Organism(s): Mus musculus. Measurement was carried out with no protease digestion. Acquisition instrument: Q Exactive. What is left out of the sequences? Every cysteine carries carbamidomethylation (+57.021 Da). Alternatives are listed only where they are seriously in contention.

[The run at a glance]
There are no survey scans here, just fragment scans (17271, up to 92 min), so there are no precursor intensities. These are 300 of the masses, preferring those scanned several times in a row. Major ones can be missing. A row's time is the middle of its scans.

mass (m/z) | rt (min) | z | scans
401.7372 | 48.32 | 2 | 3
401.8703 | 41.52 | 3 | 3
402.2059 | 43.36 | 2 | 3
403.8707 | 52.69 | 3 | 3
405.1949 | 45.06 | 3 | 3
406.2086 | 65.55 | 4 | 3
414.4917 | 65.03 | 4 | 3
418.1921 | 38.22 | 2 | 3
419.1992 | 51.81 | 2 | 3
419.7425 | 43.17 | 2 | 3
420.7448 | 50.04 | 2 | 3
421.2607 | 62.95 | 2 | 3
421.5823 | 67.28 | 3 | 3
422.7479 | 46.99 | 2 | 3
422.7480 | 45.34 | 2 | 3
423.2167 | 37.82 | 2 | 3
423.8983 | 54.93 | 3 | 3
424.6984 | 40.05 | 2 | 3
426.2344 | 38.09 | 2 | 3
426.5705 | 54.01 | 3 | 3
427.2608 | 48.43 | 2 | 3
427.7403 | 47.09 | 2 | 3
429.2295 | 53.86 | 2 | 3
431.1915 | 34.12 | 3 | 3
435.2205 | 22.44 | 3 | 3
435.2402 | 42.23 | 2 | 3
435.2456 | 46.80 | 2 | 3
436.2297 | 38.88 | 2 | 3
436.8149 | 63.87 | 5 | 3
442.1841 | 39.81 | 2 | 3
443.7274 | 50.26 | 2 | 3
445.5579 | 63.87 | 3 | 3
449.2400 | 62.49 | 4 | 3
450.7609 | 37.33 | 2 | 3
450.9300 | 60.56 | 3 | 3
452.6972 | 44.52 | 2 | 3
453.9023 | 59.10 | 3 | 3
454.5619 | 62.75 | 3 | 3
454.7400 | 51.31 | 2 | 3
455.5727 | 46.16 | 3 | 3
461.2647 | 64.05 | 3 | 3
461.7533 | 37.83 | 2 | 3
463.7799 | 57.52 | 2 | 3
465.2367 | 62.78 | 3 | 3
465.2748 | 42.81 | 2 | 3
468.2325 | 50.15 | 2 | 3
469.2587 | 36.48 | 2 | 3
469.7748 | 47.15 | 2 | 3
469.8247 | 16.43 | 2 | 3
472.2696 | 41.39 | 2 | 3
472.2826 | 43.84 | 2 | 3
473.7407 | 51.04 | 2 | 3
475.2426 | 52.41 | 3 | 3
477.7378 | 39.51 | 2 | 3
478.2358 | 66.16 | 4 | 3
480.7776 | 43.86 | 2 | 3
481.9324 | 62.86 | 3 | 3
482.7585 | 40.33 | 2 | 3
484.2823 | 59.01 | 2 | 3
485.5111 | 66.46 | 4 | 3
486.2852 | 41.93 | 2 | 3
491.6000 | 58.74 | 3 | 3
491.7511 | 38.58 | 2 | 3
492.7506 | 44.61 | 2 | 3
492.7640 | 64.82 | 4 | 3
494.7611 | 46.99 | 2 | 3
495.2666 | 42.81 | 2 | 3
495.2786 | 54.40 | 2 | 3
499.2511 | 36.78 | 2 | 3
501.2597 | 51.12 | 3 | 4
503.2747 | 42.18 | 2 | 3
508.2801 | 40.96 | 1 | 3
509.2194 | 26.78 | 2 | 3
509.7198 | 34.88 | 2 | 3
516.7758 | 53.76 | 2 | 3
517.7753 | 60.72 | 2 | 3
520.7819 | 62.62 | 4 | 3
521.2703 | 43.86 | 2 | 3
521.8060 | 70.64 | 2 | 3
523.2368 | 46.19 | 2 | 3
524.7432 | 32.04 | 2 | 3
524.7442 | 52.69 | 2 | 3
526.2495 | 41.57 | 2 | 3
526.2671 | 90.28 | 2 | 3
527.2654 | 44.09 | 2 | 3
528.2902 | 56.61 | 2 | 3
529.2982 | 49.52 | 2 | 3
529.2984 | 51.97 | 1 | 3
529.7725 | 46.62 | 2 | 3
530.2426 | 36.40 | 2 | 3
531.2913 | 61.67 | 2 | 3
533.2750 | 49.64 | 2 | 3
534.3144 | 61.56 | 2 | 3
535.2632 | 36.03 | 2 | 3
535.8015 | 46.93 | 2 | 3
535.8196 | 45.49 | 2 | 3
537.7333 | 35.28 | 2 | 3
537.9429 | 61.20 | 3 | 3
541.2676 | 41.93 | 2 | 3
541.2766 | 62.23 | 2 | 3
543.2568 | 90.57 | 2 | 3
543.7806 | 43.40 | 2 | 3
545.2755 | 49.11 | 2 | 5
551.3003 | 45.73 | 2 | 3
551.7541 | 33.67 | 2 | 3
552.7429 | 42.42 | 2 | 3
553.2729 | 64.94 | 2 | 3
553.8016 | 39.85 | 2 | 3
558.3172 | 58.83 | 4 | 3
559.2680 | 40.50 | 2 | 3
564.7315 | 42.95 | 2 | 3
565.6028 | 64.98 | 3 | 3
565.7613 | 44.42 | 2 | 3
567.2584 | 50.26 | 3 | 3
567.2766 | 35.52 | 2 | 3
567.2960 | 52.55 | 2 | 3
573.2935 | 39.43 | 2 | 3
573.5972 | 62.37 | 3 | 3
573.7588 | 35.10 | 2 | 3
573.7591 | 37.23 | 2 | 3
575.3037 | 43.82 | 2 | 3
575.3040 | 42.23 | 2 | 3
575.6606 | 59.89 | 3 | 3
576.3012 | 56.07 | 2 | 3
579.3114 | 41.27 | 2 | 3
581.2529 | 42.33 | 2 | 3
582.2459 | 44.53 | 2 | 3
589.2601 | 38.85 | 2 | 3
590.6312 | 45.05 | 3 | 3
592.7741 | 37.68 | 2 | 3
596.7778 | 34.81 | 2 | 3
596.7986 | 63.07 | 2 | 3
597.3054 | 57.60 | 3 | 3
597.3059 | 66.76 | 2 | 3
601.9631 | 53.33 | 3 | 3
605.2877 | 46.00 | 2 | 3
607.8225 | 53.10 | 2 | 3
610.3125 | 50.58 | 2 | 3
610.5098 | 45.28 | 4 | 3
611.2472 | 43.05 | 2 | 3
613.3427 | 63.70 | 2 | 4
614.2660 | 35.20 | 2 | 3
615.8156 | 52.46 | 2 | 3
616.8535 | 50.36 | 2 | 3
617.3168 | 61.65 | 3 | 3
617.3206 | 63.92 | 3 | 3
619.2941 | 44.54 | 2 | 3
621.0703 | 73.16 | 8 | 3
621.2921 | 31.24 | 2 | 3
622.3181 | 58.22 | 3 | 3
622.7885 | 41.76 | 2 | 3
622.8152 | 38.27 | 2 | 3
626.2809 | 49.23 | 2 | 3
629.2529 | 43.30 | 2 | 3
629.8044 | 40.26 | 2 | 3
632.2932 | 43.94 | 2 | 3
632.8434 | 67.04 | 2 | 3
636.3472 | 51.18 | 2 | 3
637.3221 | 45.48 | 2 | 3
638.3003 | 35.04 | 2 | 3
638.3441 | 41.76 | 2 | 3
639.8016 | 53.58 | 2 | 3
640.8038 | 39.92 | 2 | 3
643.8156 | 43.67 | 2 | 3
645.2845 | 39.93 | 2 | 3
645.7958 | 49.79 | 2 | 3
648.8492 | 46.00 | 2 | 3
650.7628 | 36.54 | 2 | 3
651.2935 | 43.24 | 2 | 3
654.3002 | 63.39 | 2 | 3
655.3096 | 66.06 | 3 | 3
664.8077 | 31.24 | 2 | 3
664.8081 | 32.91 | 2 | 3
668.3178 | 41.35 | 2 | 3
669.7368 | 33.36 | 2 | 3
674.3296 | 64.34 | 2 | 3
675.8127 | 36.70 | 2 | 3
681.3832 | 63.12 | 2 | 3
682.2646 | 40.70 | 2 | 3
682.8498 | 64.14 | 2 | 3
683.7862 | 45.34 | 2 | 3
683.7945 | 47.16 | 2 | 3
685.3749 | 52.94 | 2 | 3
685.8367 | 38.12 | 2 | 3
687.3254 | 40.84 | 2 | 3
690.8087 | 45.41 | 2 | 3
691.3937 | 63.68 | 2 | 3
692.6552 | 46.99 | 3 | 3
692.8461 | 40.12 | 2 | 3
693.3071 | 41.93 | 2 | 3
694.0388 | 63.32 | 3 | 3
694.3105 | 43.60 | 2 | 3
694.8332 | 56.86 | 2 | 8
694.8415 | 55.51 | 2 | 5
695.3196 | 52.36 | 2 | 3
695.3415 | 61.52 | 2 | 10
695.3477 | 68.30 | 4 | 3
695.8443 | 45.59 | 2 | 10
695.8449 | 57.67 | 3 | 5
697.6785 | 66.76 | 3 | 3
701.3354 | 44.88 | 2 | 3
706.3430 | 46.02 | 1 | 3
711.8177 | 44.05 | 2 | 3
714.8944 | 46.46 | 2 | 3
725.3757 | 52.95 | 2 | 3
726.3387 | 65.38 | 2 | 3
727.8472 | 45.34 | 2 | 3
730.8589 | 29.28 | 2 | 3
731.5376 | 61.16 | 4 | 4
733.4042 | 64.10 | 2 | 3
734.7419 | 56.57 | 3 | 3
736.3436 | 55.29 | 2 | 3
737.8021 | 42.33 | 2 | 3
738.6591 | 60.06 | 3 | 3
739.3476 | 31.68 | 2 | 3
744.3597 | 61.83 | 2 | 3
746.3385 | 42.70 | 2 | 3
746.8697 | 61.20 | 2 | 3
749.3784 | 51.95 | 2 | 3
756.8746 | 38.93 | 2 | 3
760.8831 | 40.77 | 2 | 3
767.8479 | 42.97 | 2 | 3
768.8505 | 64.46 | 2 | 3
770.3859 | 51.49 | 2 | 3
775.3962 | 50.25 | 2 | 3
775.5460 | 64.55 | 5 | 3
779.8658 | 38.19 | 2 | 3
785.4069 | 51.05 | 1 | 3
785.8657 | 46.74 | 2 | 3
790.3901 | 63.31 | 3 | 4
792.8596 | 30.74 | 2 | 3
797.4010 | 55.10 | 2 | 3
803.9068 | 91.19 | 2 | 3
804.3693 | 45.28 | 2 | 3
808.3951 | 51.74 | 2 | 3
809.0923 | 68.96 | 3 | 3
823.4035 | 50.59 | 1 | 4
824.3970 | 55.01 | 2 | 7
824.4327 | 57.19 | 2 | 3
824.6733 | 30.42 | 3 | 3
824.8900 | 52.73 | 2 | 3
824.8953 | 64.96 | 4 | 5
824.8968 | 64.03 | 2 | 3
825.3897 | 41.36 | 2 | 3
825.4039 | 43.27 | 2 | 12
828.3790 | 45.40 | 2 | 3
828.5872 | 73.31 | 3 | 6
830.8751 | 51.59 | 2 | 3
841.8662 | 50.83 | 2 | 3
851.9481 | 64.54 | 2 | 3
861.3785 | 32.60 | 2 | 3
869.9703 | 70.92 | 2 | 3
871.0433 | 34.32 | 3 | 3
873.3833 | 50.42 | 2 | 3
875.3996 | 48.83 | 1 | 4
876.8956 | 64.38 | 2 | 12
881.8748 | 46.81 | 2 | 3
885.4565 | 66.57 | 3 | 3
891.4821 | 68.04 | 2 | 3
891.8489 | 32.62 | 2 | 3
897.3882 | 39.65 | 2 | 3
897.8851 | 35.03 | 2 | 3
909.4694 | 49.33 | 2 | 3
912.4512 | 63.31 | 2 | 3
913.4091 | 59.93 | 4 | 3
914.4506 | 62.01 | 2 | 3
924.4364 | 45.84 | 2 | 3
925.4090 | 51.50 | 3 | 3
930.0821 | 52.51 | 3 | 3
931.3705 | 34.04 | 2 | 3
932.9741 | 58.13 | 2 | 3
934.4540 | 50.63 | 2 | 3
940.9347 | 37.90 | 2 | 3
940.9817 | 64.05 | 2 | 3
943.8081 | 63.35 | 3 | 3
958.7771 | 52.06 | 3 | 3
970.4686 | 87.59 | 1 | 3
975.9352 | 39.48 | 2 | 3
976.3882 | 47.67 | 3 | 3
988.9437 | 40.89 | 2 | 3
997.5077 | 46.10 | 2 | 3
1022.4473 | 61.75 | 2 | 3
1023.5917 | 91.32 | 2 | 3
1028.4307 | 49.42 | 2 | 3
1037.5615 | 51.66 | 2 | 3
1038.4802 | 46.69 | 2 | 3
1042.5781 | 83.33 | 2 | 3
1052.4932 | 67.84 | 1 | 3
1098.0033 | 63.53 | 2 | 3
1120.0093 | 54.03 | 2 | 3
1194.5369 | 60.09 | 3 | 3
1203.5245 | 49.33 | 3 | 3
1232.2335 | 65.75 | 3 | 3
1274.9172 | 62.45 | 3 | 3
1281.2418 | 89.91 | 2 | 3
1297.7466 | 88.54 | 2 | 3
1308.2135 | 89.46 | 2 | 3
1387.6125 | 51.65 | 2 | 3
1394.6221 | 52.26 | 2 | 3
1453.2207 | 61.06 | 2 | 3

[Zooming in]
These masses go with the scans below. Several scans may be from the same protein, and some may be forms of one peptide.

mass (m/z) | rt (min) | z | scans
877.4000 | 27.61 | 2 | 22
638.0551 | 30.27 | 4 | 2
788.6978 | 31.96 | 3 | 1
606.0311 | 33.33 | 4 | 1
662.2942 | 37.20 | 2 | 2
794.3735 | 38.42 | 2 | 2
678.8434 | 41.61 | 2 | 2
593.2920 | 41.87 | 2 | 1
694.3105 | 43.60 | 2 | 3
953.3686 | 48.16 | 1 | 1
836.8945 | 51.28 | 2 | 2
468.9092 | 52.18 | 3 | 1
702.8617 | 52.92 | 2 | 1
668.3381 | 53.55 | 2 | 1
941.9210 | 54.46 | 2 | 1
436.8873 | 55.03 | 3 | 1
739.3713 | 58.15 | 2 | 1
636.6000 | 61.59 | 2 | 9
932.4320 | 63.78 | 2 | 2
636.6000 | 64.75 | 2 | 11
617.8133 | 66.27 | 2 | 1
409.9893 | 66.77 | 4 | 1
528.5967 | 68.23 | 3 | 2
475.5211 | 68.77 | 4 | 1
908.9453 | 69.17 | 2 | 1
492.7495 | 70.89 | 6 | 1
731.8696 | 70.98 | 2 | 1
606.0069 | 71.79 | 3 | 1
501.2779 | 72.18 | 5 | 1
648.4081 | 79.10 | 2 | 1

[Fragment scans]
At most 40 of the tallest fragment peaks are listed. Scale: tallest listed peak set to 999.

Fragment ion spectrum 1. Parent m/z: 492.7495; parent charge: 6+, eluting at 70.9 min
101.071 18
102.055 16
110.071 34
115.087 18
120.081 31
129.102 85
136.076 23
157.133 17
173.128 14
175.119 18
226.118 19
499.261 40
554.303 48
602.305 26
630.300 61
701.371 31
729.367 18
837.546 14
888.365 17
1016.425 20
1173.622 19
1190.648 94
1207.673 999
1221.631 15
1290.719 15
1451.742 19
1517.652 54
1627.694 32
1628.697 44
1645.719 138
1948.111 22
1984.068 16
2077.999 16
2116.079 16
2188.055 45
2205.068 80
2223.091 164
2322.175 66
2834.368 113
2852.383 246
Ranked matches:
1) VQRDMVQETQREEDHRREGLQVGR (90%)
Peak assignments: 1207.673 y10, 2852.383 y23, 2223.091 y18, 2834.368 y23-H2O, 1190.648 y10-NH3, 2205.068 y18-H2O, 2322.175 y19, 630.300 b5, 499.261 b4, 110.071 imm. H, 701.371 a6, 602.305 a5, 1451.742 y12, 101.071 imm. Q, 175.119 y1, 729.367 b6, 102.055 imm. E, 2077.999 y17-NH3

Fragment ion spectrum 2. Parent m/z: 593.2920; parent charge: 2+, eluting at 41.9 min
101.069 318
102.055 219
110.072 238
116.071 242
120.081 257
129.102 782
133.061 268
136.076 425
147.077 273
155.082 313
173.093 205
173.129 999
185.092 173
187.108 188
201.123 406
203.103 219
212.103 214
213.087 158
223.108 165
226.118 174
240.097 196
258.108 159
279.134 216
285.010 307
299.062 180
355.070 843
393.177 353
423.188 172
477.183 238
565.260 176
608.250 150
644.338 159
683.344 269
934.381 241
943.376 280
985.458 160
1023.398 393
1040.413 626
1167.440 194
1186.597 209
Ranked matches:
1) TVEAEAAHGTVT (45%)
Peak assignments: 173.129 a2, 201.123 b2, 110.072 imm. H, 102.055 y1-H2O, 985.458 y10

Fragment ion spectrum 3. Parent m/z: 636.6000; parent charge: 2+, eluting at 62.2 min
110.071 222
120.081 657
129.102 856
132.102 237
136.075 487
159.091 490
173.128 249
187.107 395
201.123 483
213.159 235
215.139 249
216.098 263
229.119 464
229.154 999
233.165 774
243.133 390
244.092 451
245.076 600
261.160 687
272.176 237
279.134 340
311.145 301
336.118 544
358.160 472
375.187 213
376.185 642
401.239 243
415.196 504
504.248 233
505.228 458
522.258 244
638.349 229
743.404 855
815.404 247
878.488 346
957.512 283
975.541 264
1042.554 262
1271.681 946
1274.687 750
Ranked matches: none found

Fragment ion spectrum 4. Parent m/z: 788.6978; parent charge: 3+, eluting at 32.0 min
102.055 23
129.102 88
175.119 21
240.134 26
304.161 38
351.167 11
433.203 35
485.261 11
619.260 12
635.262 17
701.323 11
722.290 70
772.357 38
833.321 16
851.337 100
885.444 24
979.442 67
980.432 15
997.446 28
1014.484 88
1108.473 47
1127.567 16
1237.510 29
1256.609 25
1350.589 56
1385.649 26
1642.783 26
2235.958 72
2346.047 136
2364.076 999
Ranked matches:
1) KGGQSNEALELEEKESSDEER (99%)
Peak assignments: 2364.076 parent, 851.337 y7, 1014.484 b10, 2235.958 y20, 722.290 y6, 979.442 y8, 1350.589 y11, 1108.473 y9, 304.161 y2, 772.357 b8, 433.203 y3, 1237.510 y10, 997.446 y17++, 1642.783 b15, 1385.649 b13, 1256.609 b12, 885.444 b9, 102.055 imm. E, 175.119 y1, 635.262 y5, 1127.567 b11, 833.321 y7-H2O, 619.260 y10++, 701.323 b7, 351.167 b7++, 485.261 internal LELE

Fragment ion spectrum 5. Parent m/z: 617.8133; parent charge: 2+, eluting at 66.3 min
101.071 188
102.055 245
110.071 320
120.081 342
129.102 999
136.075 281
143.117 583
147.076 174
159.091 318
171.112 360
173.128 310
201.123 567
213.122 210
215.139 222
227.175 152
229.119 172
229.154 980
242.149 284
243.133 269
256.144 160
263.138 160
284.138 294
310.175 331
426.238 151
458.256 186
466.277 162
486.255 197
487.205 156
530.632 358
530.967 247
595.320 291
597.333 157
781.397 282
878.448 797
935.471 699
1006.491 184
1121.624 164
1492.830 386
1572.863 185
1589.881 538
Ranked matches:
1) GLEGPWERPPP (99%)
Peak assignments: 878.448 y7, 935.471 y8, 143.117 a2, 171.112 b2, 310.175 y3, 159.091 imm. W, 595.320 y5, 781.397 y6, 102.055 imm. E, 213.122 y2, 466.277 y4

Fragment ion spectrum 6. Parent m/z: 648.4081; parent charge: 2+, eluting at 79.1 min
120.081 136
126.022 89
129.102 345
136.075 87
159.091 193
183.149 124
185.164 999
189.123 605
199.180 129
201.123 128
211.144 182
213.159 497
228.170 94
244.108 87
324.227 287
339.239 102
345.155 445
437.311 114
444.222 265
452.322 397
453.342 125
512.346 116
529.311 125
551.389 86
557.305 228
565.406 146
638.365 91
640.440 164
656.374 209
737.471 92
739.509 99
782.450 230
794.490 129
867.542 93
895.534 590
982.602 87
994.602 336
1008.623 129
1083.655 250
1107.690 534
Ranked matches:
1) LVTGWVKPIIIG (99%)
Peak assignments: 185.164 a2, 189.123 y2, 1107.690 b10, 213.159 b2, 345.155 internal TGW, 452.322 internal KPII, 994.602 b9, 324.227 internal PII, 444.222 internal VTGW, 1083.655 y10, 557.305 b5, 656.374 b6, 159.091 imm. W, 211.144 internal PI, 640.440 y6, 201.123 internal VT, 529.311 a5, 183.149 internal PI-CO, 512.346 y5, 437.311 internal PIII, 339.239 internal KPI, 739.509 y7, 228.170 internal VK, 638.365 b6-H2O, 244.108 internal GW, 982.602 y9

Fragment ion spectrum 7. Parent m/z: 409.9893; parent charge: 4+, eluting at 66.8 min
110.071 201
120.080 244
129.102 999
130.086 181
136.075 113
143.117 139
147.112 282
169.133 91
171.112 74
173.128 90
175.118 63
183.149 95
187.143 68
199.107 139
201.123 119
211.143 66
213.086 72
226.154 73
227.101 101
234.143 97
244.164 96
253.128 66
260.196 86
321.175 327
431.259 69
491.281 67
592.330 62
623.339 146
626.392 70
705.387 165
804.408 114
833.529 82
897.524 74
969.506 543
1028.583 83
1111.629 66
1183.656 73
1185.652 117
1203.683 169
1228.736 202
Ranked matches:
1) KVLKQVHPDTGISSK (99%)
Peak assignments: 129.102 y1-H2O, 321.175 y3, 147.112 y1, 110.071 imm. H, 130.086 y1-NH3, 1203.683 b11, 705.387 y13++, 804.408 y8, 234.143 y2, 1028.583 b9-NH3, 833.529 b7, 491.281 y5, 211.143 b2-NH3, 592.330 y6

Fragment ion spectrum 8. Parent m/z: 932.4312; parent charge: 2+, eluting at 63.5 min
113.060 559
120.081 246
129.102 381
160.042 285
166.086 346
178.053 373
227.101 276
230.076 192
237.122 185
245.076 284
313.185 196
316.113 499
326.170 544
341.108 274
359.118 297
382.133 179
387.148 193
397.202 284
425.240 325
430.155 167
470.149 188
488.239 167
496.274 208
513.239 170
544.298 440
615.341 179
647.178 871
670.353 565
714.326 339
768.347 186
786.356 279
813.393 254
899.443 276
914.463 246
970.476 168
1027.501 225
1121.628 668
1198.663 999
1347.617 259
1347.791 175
Ranked matches:
1) LAQQESEIAGIENDEAF (90%)
Peak assignments: 166.086 y1, 786.356 b7, 899.443 b8, 120.081 imm. F, 1027.501 b10, 313.185 b3, 768.347 b7-H2O, 237.122 y2, 970.476 b9

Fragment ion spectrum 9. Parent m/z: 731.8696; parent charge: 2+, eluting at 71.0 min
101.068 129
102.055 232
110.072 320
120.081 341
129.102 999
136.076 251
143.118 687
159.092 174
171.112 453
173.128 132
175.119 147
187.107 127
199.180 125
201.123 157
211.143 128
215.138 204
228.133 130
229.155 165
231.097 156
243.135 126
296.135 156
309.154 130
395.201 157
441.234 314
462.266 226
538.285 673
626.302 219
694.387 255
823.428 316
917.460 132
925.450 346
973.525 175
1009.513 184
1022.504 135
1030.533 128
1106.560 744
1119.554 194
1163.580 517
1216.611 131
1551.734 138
Against scan 5, the neutral mass is about 228.11 Da heavier. Shared peaks include that scan's b2. Shifted by that mass: scan 5's y2 to 441.234 (y4 here), y3 to 538.285 (y5 here), y4 to 694.387 (y6 here), y5 to 823.428 (y7 here), y6 to 1009.513 (y8 here).
Ranked matches:
1) GLEGPWERPPPLD (99%)
Peak assignments: 1106.560 y9, 143.118 a2, 538.285 y5, 1163.580 y10, 171.112 b2, 925.450 b8, 823.428 y7, 441.234 y4, 694.387 y6, 102.055 imm. E, 215.138 internal LE-CO, 1119.554 b10, 1009.513 y8, 159.092 imm. W, 1022.504 b9, 1216.611 b11, 211.143 internal PL, 243.135 internal LE

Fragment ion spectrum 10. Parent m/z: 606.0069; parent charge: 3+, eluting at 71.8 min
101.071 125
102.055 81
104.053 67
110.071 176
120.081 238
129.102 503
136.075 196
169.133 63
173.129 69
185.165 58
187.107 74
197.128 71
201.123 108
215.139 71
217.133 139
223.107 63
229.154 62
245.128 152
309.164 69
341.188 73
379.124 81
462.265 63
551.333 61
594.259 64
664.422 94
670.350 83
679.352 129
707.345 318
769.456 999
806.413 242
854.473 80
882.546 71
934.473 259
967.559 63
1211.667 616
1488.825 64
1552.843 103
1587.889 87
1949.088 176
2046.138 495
Ranked matches:
1) AAGHQELVQIPSRPLLS (90%)
Peak assignments: 769.456 y7, 707.345 b7, 934.473 b9, 806.413 b8, 110.071 imm. H, 679.352 a7, 101.071 imm. Q, 201.123 y2-H2O, 102.055 imm. E, 882.546 y8, 594.259 b6, 551.333 internal PSRPL

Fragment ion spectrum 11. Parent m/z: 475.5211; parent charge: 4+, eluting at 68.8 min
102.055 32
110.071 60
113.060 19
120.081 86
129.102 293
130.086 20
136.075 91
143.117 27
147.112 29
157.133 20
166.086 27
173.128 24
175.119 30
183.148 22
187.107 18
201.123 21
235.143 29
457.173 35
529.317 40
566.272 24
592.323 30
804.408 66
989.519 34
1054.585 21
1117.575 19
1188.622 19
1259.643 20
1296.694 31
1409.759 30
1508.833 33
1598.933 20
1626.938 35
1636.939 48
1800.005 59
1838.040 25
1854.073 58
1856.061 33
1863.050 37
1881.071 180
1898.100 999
Relative to scan 7, the neutral mass is about 262.13 Da heavier. Recurring here: that scan's y1, y6 and y8.
Ranked matches:
1) VYKVLKQVHPDTGISSK (99%)
Peak assignments: 129.102 y1-H2O, 136.075 imm. Y, 804.408 y8, 110.071 imm. H, 1800.005 y16, 1636.939 y15, 1508.833 y14, 1296.694 y12, 592.323 y6, 1409.759 y13, 235.143 a2, 147.112 y1, 130.086 y1-NH3

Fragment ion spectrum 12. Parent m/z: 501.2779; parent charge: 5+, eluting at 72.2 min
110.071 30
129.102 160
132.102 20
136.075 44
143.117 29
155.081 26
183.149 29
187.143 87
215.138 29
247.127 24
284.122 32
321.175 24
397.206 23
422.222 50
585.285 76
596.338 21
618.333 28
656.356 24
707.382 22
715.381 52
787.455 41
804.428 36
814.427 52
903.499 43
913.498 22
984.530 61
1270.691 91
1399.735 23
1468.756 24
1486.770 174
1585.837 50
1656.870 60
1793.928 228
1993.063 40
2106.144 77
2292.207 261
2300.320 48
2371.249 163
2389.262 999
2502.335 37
Ranked matches:
1) LPGELAKHAVSEGTKAVTKYTSSK (99%)
Peak assignments: 2389.262 y23, 2292.207 y22, 1793.928 y17, 1486.770 y14, 2371.249 y23-H2O, 129.102 y1-H2O, 1270.691 y12, 2106.144 y20, 585.285 y5, 984.530 y9, 1656.870 y16, 814.427 y7, 1585.837 y15, 422.222 y4, 136.075 imm. Y, 1993.063 y19, 2502.335 parent, 284.122 internal PGE, 110.071 imm. H, 183.149 a2, 155.081 internal PG, 1468.756 y14-H2O, 321.175 y3, 397.206 b4, 1399.735 y13, 913.498 y8, 596.338 internal PGELAK

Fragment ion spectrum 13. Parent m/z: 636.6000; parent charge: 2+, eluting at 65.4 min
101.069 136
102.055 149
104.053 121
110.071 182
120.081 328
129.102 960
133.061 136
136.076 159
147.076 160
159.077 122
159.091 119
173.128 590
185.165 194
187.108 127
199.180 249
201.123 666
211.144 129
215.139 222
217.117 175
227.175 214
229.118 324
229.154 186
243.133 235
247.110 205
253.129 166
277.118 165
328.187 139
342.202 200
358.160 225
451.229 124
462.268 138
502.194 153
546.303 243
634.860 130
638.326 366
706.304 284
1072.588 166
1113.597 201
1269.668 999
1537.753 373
Ranked matches: unknown

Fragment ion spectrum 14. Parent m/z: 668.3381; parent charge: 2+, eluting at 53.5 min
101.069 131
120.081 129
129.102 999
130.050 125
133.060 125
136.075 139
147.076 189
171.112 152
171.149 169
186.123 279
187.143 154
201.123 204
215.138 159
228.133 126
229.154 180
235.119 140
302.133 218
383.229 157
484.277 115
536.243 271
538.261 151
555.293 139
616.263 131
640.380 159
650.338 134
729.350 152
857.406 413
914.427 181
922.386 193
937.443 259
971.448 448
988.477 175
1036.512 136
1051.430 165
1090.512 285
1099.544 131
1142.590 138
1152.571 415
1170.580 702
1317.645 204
Ranked matches:
1) (ac)-SQSRDLQGGKAF (99%)
Peak assignments: 1170.580 b11, 971.448 b9, 1152.571 b11-H2O, 857.406 b7, 914.427 b8, 729.350 b6, 1142.590 a11, 616.263 b5, 101.069 imm. Q, 1099.544 b10, 120.081 imm. F, 130.050 b1

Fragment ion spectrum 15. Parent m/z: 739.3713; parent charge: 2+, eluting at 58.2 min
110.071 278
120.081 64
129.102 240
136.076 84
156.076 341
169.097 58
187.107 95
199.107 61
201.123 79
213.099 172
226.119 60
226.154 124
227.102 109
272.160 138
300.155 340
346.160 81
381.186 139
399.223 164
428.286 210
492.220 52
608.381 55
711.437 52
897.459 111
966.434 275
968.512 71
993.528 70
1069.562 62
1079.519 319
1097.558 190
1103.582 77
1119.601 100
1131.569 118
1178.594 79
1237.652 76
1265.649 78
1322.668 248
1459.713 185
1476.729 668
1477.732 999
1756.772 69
Ranked matches:
1) (ac)-SGLVLGQRDEPAGH (99%)
Peak assignments: 1477.732 parent, 156.076 y1, 300.155 b3, 1079.519 y10, 110.071 imm. H, 966.434 y9, 1322.668 b13, 1097.558 b10, 213.099 y2, 399.223 b4, 381.186 y4, 272.160 a3, 227.102 internal EP, 1178.594 y11, 1265.649 b12, 1237.652 a12, 968.512 b9, 1069.562 a10, 199.107 internal EP-CO, 226.119 internal PAG, 169.097 internal PA, 492.220 y5-H2O

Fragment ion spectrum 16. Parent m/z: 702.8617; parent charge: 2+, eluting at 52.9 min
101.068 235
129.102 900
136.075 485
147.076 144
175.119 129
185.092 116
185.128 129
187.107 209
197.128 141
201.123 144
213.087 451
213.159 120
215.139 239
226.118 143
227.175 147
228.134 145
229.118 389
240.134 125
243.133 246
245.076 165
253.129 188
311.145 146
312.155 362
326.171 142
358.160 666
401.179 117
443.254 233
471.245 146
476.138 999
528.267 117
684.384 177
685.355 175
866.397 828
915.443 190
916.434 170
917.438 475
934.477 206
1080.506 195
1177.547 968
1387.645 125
Ranked matches:
1) KVPDVPQGTETPH (90%)
Peak assignments: 1177.547 y11, 866.397 y8, 1080.506 y10, 253.129 y2

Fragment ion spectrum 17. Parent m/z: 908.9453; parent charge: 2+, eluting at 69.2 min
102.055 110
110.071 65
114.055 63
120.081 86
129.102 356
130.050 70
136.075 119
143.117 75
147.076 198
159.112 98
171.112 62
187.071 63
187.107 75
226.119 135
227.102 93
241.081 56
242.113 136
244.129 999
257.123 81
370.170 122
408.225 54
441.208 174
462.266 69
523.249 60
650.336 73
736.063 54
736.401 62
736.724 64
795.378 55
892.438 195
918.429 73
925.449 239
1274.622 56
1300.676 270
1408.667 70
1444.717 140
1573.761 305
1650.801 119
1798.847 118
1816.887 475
Compared with scan 9, the neutral mass is about 354.15 Da heavier. Shared peaks include scan 9's b2 and b8. Moved by the same mass: that scan's y4 to 795.378 (y7 here), y5 to 892.438 (y8 here).
Ranked matches:
1) GLEGPWERPPPLDEPQ (90%)
Peak assignments: 244.129 y2, 1816.887 parent, 1573.761 b14, 925.449 b8, 147.076 y1, 892.438 y8, 1444.717 b13, 226.119 y2-H2O, 102.055 imm. E, 227.102 y2-NH3, 143.117 a2, 130.050 y1-NH3, 187.071 internal EG, 171.112 b2, 795.378 y7

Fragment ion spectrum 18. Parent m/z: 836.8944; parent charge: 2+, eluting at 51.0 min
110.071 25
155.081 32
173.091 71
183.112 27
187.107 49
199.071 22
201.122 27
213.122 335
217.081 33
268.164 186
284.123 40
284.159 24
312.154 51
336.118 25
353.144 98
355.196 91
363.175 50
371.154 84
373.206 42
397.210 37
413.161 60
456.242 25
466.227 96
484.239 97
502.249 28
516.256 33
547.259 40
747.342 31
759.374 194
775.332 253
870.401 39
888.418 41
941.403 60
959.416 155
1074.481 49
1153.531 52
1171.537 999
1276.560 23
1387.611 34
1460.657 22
Ranked matches:
1) ATLSEPGEEPQHPSPP (99%)
Peak assignments: 1171.537 y11, 213.122 y2, 759.374 y7, 268.164 b3-H2O, 484.239 b5-H2O, 355.196 b4-H2O, 371.154 internal SEPG, 173.091 b2, 1153.531 y11-H2O, 363.175 internal PQH, 1074.481 y10, 373.206 b4, 888.418 y8, 547.259 internal PQHPS, 284.123 internal EPG, 870.401 y8-H2O, 397.210 y4, 1387.611 y13, 217.081 internal SE, 516.256 y5-H2O, 155.081 b2-H2O, 502.249 b5, 201.122 internal LS, 183.112 internal LS-H2O, 110.071 imm. H, 1460.657 b14, 199.071 internal SE-H2O

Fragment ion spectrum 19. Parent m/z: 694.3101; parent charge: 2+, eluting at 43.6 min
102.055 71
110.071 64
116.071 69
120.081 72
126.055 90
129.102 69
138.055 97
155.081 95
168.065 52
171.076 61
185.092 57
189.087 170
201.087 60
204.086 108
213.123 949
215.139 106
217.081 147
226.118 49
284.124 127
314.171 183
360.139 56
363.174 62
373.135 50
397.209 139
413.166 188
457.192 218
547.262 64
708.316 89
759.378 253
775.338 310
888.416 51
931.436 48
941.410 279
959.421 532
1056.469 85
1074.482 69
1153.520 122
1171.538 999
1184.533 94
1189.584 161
Relative to scan 18, this peptide measures about 285.17 Da lighter. Recurring here: scan 18's y2, y4, y7, y8, y10 and y11. Moved by the same mass: that scan's b5 to 217.081 (b2 here).
Ranked matches:
1) SEPGEEPQHPSPP (99%)
Peak assignments: 1171.538 y11, 213.123 y2, 759.378 y7, 413.166 internal EPGE, 189.087 a2, 217.081 b2, 397.209 y4, 284.124 internal EPG, 1153.520 y11-H2O, 155.081 internal PG, 1056.469 y10-H2O, 102.055 imm. E, 1074.482 y10, 116.071 y1, 547.262 internal PQHPS, 110.071 imm. H, 363.174 internal PQH, 185.092 internal PS, 888.416 y8, 226.118 internal PQ

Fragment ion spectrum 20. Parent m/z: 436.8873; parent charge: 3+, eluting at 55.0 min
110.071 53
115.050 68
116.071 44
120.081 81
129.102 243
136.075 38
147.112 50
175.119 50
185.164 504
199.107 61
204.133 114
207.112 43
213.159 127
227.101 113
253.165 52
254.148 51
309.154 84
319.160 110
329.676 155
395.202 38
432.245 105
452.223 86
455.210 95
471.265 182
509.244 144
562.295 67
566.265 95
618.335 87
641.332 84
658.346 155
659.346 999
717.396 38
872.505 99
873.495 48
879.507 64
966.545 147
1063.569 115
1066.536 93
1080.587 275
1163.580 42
Ranked matches:
1) VKMAAAGGGGGGGRY (90%)
Peak assignments: 509.244 y5, 566.265 y6, 452.223 y4, 207.112 b4-NH3++, 395.202 y3, 136.075 imm. Y

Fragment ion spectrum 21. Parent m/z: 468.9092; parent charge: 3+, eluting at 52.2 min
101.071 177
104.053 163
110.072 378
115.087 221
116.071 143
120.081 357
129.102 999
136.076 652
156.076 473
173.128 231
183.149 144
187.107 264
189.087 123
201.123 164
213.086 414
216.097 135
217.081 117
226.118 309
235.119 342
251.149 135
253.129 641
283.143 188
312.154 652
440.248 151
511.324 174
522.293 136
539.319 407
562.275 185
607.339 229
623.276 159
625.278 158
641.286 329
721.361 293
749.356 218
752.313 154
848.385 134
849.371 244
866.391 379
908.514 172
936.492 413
Ranked matches:
1) KVPDVPQGTETPH (90%)
Peak assignments: 312.154 internal VPD, 253.129 y2, 156.076 y1, 539.319 b5, 866.391 y8, 110.072 imm. H, 235.119 y2-H2O, 641.286 y6, 849.371 y8-NH3, 101.071 imm. Q, 511.324 a5, 623.276 y6-H2O, 752.313 y7-NH3, 440.248 b4, 522.293 b5-NH3, 848.385 y8-H2O

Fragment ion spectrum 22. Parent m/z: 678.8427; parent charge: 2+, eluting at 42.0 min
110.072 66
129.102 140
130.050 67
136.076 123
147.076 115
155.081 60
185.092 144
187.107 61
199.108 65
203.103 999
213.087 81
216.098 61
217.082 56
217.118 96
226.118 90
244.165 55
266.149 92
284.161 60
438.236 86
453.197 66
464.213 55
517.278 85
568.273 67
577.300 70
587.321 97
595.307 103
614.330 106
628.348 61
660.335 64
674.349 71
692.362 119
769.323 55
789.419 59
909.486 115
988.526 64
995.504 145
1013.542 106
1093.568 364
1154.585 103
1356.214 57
Ranked matches:
1) ASSPPAGPPPPPTPS (90%)
Peak assignments: 203.103 y2, 1093.568 y12-H2O, 185.092 y2-H2O, 692.362 y7, 1154.585 b13, 595.307 y6, 587.321 internal PPPPPT, 266.149 internal PPA, 226.118 internal PAG, 517.278 internal PPAGPP, 674.349 y7-H2O, 577.300 y6-H2O, 568.273 b7, 199.108 internal PT, 155.081 internal GP, 789.419 y8

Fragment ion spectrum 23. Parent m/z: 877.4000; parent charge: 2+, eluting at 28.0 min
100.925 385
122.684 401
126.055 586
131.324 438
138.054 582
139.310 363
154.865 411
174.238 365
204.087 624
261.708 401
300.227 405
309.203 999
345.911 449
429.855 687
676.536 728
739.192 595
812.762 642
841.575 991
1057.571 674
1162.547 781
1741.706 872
Ranked matches:
1) QVFGCQLESLCQRE (60%)
Peak assignments: 1162.547 b10

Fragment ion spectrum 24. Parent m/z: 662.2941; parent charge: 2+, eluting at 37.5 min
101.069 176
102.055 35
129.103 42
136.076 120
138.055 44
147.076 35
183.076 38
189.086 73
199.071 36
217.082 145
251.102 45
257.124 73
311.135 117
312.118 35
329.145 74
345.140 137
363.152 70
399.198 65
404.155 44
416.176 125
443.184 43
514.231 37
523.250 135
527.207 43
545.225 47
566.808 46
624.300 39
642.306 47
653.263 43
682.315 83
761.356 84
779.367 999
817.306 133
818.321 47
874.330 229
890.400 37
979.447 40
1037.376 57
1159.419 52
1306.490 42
Ranked matches:
1) SEQAEPPAAADTH (99%)
Peak assignments: 779.367 y8, 217.082 b2, 345.140 b3, 523.250 internal PPAAAD, 416.176 b4, 311.135 internal EQA-H2O, 761.356 y8-H2O, 682.315 y7, 329.145 internal EQA, 257.124 y2, 189.086 a2, 545.225 b5, 527.207 b5-H2O, 443.184 y4, 979.447 y10, 890.400 y9-H2O, 514.231 y5, 199.071 b2-H2O, 102.055 imm. E

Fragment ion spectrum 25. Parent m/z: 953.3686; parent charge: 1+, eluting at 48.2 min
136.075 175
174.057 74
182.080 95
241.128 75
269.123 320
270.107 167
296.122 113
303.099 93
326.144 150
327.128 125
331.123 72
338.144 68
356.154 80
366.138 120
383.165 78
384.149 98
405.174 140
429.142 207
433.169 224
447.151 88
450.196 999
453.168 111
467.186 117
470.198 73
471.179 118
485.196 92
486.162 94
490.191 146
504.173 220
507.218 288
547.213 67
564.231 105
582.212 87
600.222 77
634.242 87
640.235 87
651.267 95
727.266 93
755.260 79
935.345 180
Ranked matches:
1) (ac)-MESGGPGNY (99%)
Peak assignments: 450.196 y4, 269.123 internal PGN, 507.218 y5, 433.169 y4-NH3, 504.173 b5, 429.142 b4-H2O, 935.345 parent-H2O, 136.075 imm. Y, 326.144 internal GPGN, 490.191 y5-NH3, 296.122 y2, 651.267 y7, 182.080 y1, 486.162 b5-H2O, 303.099 b2, 447.151 b4, 634.242 y7-NH3, 640.235 b7-H2O, 755.260 b8-NH3, 174.057 b1, 331.123 internal ESGG, 547.213 y6-NH3

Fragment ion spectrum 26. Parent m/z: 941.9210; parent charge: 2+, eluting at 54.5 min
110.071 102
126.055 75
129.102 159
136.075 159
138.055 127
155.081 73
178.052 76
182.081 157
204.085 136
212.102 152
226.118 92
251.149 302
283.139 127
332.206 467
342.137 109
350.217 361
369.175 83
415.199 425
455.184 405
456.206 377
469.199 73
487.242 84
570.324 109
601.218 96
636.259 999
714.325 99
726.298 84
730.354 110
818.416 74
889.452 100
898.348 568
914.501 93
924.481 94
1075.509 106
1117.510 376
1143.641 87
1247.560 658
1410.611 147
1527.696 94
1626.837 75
Ranked matches:
1) HLVPGAGGEAGEGDPGGAGDY (90%)
Peak assignments: 636.259 y7, 1247.560 b14, 332.206 b3-H2O, 455.184 internal PGGAGD, 350.217 b3, 251.149 b2, 136.075 imm. Y, 182.081 y1, 212.102 internal PGG, 283.139 internal PGAG, 1075.509 b12, 110.071 imm. H, 889.452 b10, 226.118 internal PGA, 818.416 b9, 469.199 internal PGAGGE, 155.081 internal PG

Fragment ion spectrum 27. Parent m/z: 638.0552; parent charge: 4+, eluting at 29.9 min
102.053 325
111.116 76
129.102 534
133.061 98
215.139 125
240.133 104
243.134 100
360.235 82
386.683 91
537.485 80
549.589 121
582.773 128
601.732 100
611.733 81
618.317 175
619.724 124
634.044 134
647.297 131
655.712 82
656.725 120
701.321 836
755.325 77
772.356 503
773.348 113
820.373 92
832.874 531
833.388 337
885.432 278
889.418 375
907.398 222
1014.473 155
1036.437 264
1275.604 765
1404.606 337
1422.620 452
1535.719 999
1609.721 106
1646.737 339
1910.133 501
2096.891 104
Relative to scan 4, the neutral mass is about 185.12 Da heavier. Shared peaks include scan 4's b7, b8, b9 and b10. Shifted by that mass: that scan's y1 to 360.235 (y3 here), y3 to 618.317 (y5 here), y5 to 820.373 (y7 here), y6 to 907.398 (y8 here), y7 to 1036.437 (y9 here).
Ranked matches:
1) KGGQSNEALELEEKESSDEERGK (99%)
Peak assignments: 1535.719 y13, 701.321 b7, 129.102 y1-H2O, 832.874 y14++, 772.356 b8, 1422.620 y12, 889.418 y15++, 1646.737 y14-H2O, 1404.606 y12-H2O, 102.053 imm. E, 885.432 b9, 1036.437 y9, 907.398 y8, 618.317 y5, 1014.473 b10, 647.297 y11++, 582.773 y10++, 215.139 internal LE-CO, 243.134 internal LE, 820.373 y7, 386.683 b8++, 360.235 y3, 755.325 b8-NH3

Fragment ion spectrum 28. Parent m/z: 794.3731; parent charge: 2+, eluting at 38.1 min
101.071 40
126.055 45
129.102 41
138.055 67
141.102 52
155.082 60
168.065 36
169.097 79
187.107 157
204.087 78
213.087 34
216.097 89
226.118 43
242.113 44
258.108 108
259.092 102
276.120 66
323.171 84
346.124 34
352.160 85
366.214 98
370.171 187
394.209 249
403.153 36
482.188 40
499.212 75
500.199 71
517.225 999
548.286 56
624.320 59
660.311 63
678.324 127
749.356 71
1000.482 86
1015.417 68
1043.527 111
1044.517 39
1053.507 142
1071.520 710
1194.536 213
Ranked matches:
1) APPGAPGPGPGSGAPGSQE (90%)
Peak assignments: 517.225 y5, 1071.520 b14, 394.209 b5, 1194.536 y14, 370.171 internal PGSQ, 1053.507 b14-H2O, 1043.527 a14, 258.108 y2-H2O, 259.092 y2-NH3, 366.214 a5, 216.097 internal SQ, 1000.482 b13, 323.171 b4, 169.097 b2, 499.212 y5-H2O, 500.199 y5-NH3, 276.120 y2, 155.082 internal PG, 548.286 b7, 141.102 a2, 242.113 internal PGS, 226.118 internal PGA, 101.071 imm. Q, 346.124 y3-NH3

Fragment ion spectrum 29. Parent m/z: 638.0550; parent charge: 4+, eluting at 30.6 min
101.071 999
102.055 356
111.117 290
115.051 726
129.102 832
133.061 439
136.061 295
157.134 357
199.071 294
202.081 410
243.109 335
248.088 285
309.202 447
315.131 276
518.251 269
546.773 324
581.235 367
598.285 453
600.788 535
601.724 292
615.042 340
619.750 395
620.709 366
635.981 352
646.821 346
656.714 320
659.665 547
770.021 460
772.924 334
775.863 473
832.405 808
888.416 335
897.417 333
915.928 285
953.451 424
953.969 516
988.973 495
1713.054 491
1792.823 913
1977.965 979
Ranked matches:
1) GGQSNEALELEEKESSDEERGKK (90%)
Peak assignments: 101.071 imm. Q, 1792.823 y15, 129.102 y1-H2O, 832.405 y14++, 115.051 b2, 659.665 y17+++, 988.973 y17++, 775.863 y13++, 598.285 y15+++, 953.451 y16++, 102.055 imm. E, 635.981 y16+++, 646.821 y11++, 243.109 b3, 888.416 y15-NH3++, 518.251 y9++

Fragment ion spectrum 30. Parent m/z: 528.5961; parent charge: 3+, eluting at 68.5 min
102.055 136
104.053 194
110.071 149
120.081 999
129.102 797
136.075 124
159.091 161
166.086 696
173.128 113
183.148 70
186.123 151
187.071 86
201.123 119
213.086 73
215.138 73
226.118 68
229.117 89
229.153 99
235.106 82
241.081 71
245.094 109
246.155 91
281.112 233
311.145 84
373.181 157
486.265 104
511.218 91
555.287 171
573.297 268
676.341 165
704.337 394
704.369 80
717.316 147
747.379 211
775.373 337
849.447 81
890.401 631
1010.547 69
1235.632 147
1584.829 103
Ranked matches:
1) EEGKFSGPLKPM(ox)TF (60%)
Peak assignments: 120.081 imm. F, 166.086 y1, 104.053 imm. M, 717.316 b7-H2O, 102.055 a1, 511.218 y4, 849.447 y7, 241.081 b2-H2O

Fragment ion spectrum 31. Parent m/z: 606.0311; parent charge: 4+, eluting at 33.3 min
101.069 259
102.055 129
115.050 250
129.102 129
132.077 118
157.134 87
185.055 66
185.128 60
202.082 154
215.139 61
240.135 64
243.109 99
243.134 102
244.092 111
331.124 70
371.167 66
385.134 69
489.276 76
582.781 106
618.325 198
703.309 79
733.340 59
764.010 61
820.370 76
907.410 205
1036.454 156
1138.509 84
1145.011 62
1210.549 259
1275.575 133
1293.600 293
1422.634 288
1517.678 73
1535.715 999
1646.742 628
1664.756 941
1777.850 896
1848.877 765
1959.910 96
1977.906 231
Relative to scan 29, the neutral mass is about 128.10 Da lighter. Shared peaks include scan 29's b2 and b3. Shifted by that mass, divided by the ion's charge: that scan's y11++ to 582.781 (y10++ here), y15 to 1664.756 (y14 here).
Ranked matches:
1) GGQSNEALELEEKESSDEERGK (99%)
Peak assignments: 1535.715 y13, 1664.756 y14, 1777.850 y15, 1848.877 y16, 1646.742 y14-H2O, 1293.600 y11, 1422.634 y12, 115.050 b2, 1977.906 y17, 907.410 y8, 618.325 y5, 1036.454 y9, 202.082 internal SN, 1275.575 y11-H2O, 102.055 imm. E, 129.102 y1-H2O, 244.092 internal NE, 582.781 y10++, 243.134 internal LE, 243.109 b3, 1959.910 y17-H2O, 157.134 internal AL-CO, 703.309 y12-NH3++, 820.370 y7, 489.276 y4, 1517.678 y13-H2O, 331.124 internal SNE, 1145.011 y20-H2O++, 215.139 internal LE-CO, 185.128 internal AL, 733.340 y6

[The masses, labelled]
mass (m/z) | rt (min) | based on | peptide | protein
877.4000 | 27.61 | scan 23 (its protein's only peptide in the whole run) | QVFGCQLESLCQRE (uncertain) | Arhgap9, if the peptide is right (rests on one peptide)
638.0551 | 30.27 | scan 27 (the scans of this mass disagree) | KGGQSNEALELEEKESSDEERGK | Smim24
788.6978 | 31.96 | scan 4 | KGGQSNEALELEEKESSDEER | Smim24
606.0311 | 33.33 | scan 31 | GGQSNEALELEEKESSDEERGK | Smim24
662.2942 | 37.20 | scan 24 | SEQAEPPAAADTH | Nherf1
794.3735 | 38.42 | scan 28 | APPGAPGPGPGSGAPGSQE | Pabpn1
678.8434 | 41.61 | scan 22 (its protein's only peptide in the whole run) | ASSPPAGPPPPPTPS | Tomm40 (rests on one peptide)
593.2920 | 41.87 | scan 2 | TVEAEAAHGTVT (only a guess) | Idh1, if the peptide is right
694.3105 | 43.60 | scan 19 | SEPGEEPQHPSPP | Ppp1r1b
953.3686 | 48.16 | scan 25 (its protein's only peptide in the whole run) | (ac)-MESGGPGNY | Rnpep (rests on one peptide)
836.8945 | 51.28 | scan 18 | ATLSEPGEEPQHPSPP | Ppp1r1b
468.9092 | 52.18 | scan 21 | KVPDVPQGTETPH | Misp
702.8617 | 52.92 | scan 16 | KVPDVPQGTETPH | Misp
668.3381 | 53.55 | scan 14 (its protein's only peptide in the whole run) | (ac)-SQSRDLQGGKAF | Aif1 (rests on one peptide)
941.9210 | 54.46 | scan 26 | HLVPGAGGEAGEGDPGGAGDY | Pabpn1
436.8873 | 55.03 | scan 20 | VKMAAAGGGGGGGRY | Hnrnpl
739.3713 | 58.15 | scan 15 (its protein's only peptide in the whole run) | (ac)-SGLVLGQRDEPAGH | Klc4 (rests on one peptide)
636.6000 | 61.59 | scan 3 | unknown | -
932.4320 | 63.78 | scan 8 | LAQQESEIAGIENDEAF | Clta
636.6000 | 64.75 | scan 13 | unknown | -
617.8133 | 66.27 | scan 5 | GLEGPWERPPP | Ppp1r1b
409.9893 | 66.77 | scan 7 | KVLKQVHPDTGISSK | H2bc4 (or a close relative)
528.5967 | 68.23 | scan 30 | EEGKFSGPLKPM(ox)TF (uncertain) | Cdh17, if the peptide is right
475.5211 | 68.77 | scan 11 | VYKVLKQVHPDTGISSK | H2bc4 (or a close relative)
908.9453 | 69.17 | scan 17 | GLEGPWERPPPLDEPQ | Ppp1r1b
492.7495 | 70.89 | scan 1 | VQRDMVQETQREEDHRREGLQVGR | Misp
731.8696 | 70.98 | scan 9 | GLEGPWERPPPLD | Ppp1r1b
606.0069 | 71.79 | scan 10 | AAGHQELVQIPSRPLLS | Misp
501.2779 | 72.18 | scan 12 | LPGELAKHAVSEGTKAVTKYTSSK | H2bc4 (or a close relative)
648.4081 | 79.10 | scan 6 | LVTGWVKPIIIG | Idh1

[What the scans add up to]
- Scans 1, 10, 16 and 21: 3 peptides of Mitotic interactor and substrate of PLK1 (Misp, Q9D279). These scans cover residues 285-301, 321-344 and 478-490 of its 648 residues.
- Scans 4, 27, 29 and 31: 4 peptides of Small integral membrane protein 24 (Smim24, Q0VG18). These scans cover residues 94-117 of its 120 residues.
- Scans 5, 9, 17, 18 and 19: 5 peptides of Protein phosphatase 1 regulatory subunit 1B (Ppp1r1b, Q60829). These scans cover residues 151-166 and 179-194 of its 194 residues.
- Scans 7, 11 and 12: 3 peptides of Histone H2B type 1-C/E/G (H2bc4, Q6ZWY9). These scans cover residues 42-58 and 103-126 of its 126 residues. Each could also come from a close relative.
- Scans 26 and 28: 2 peptides of Polyadenylate-binding protein 2 (Pabpn1, Q8CCS6). These scans cover residues 26-46 and 75-93 of its 302 residues.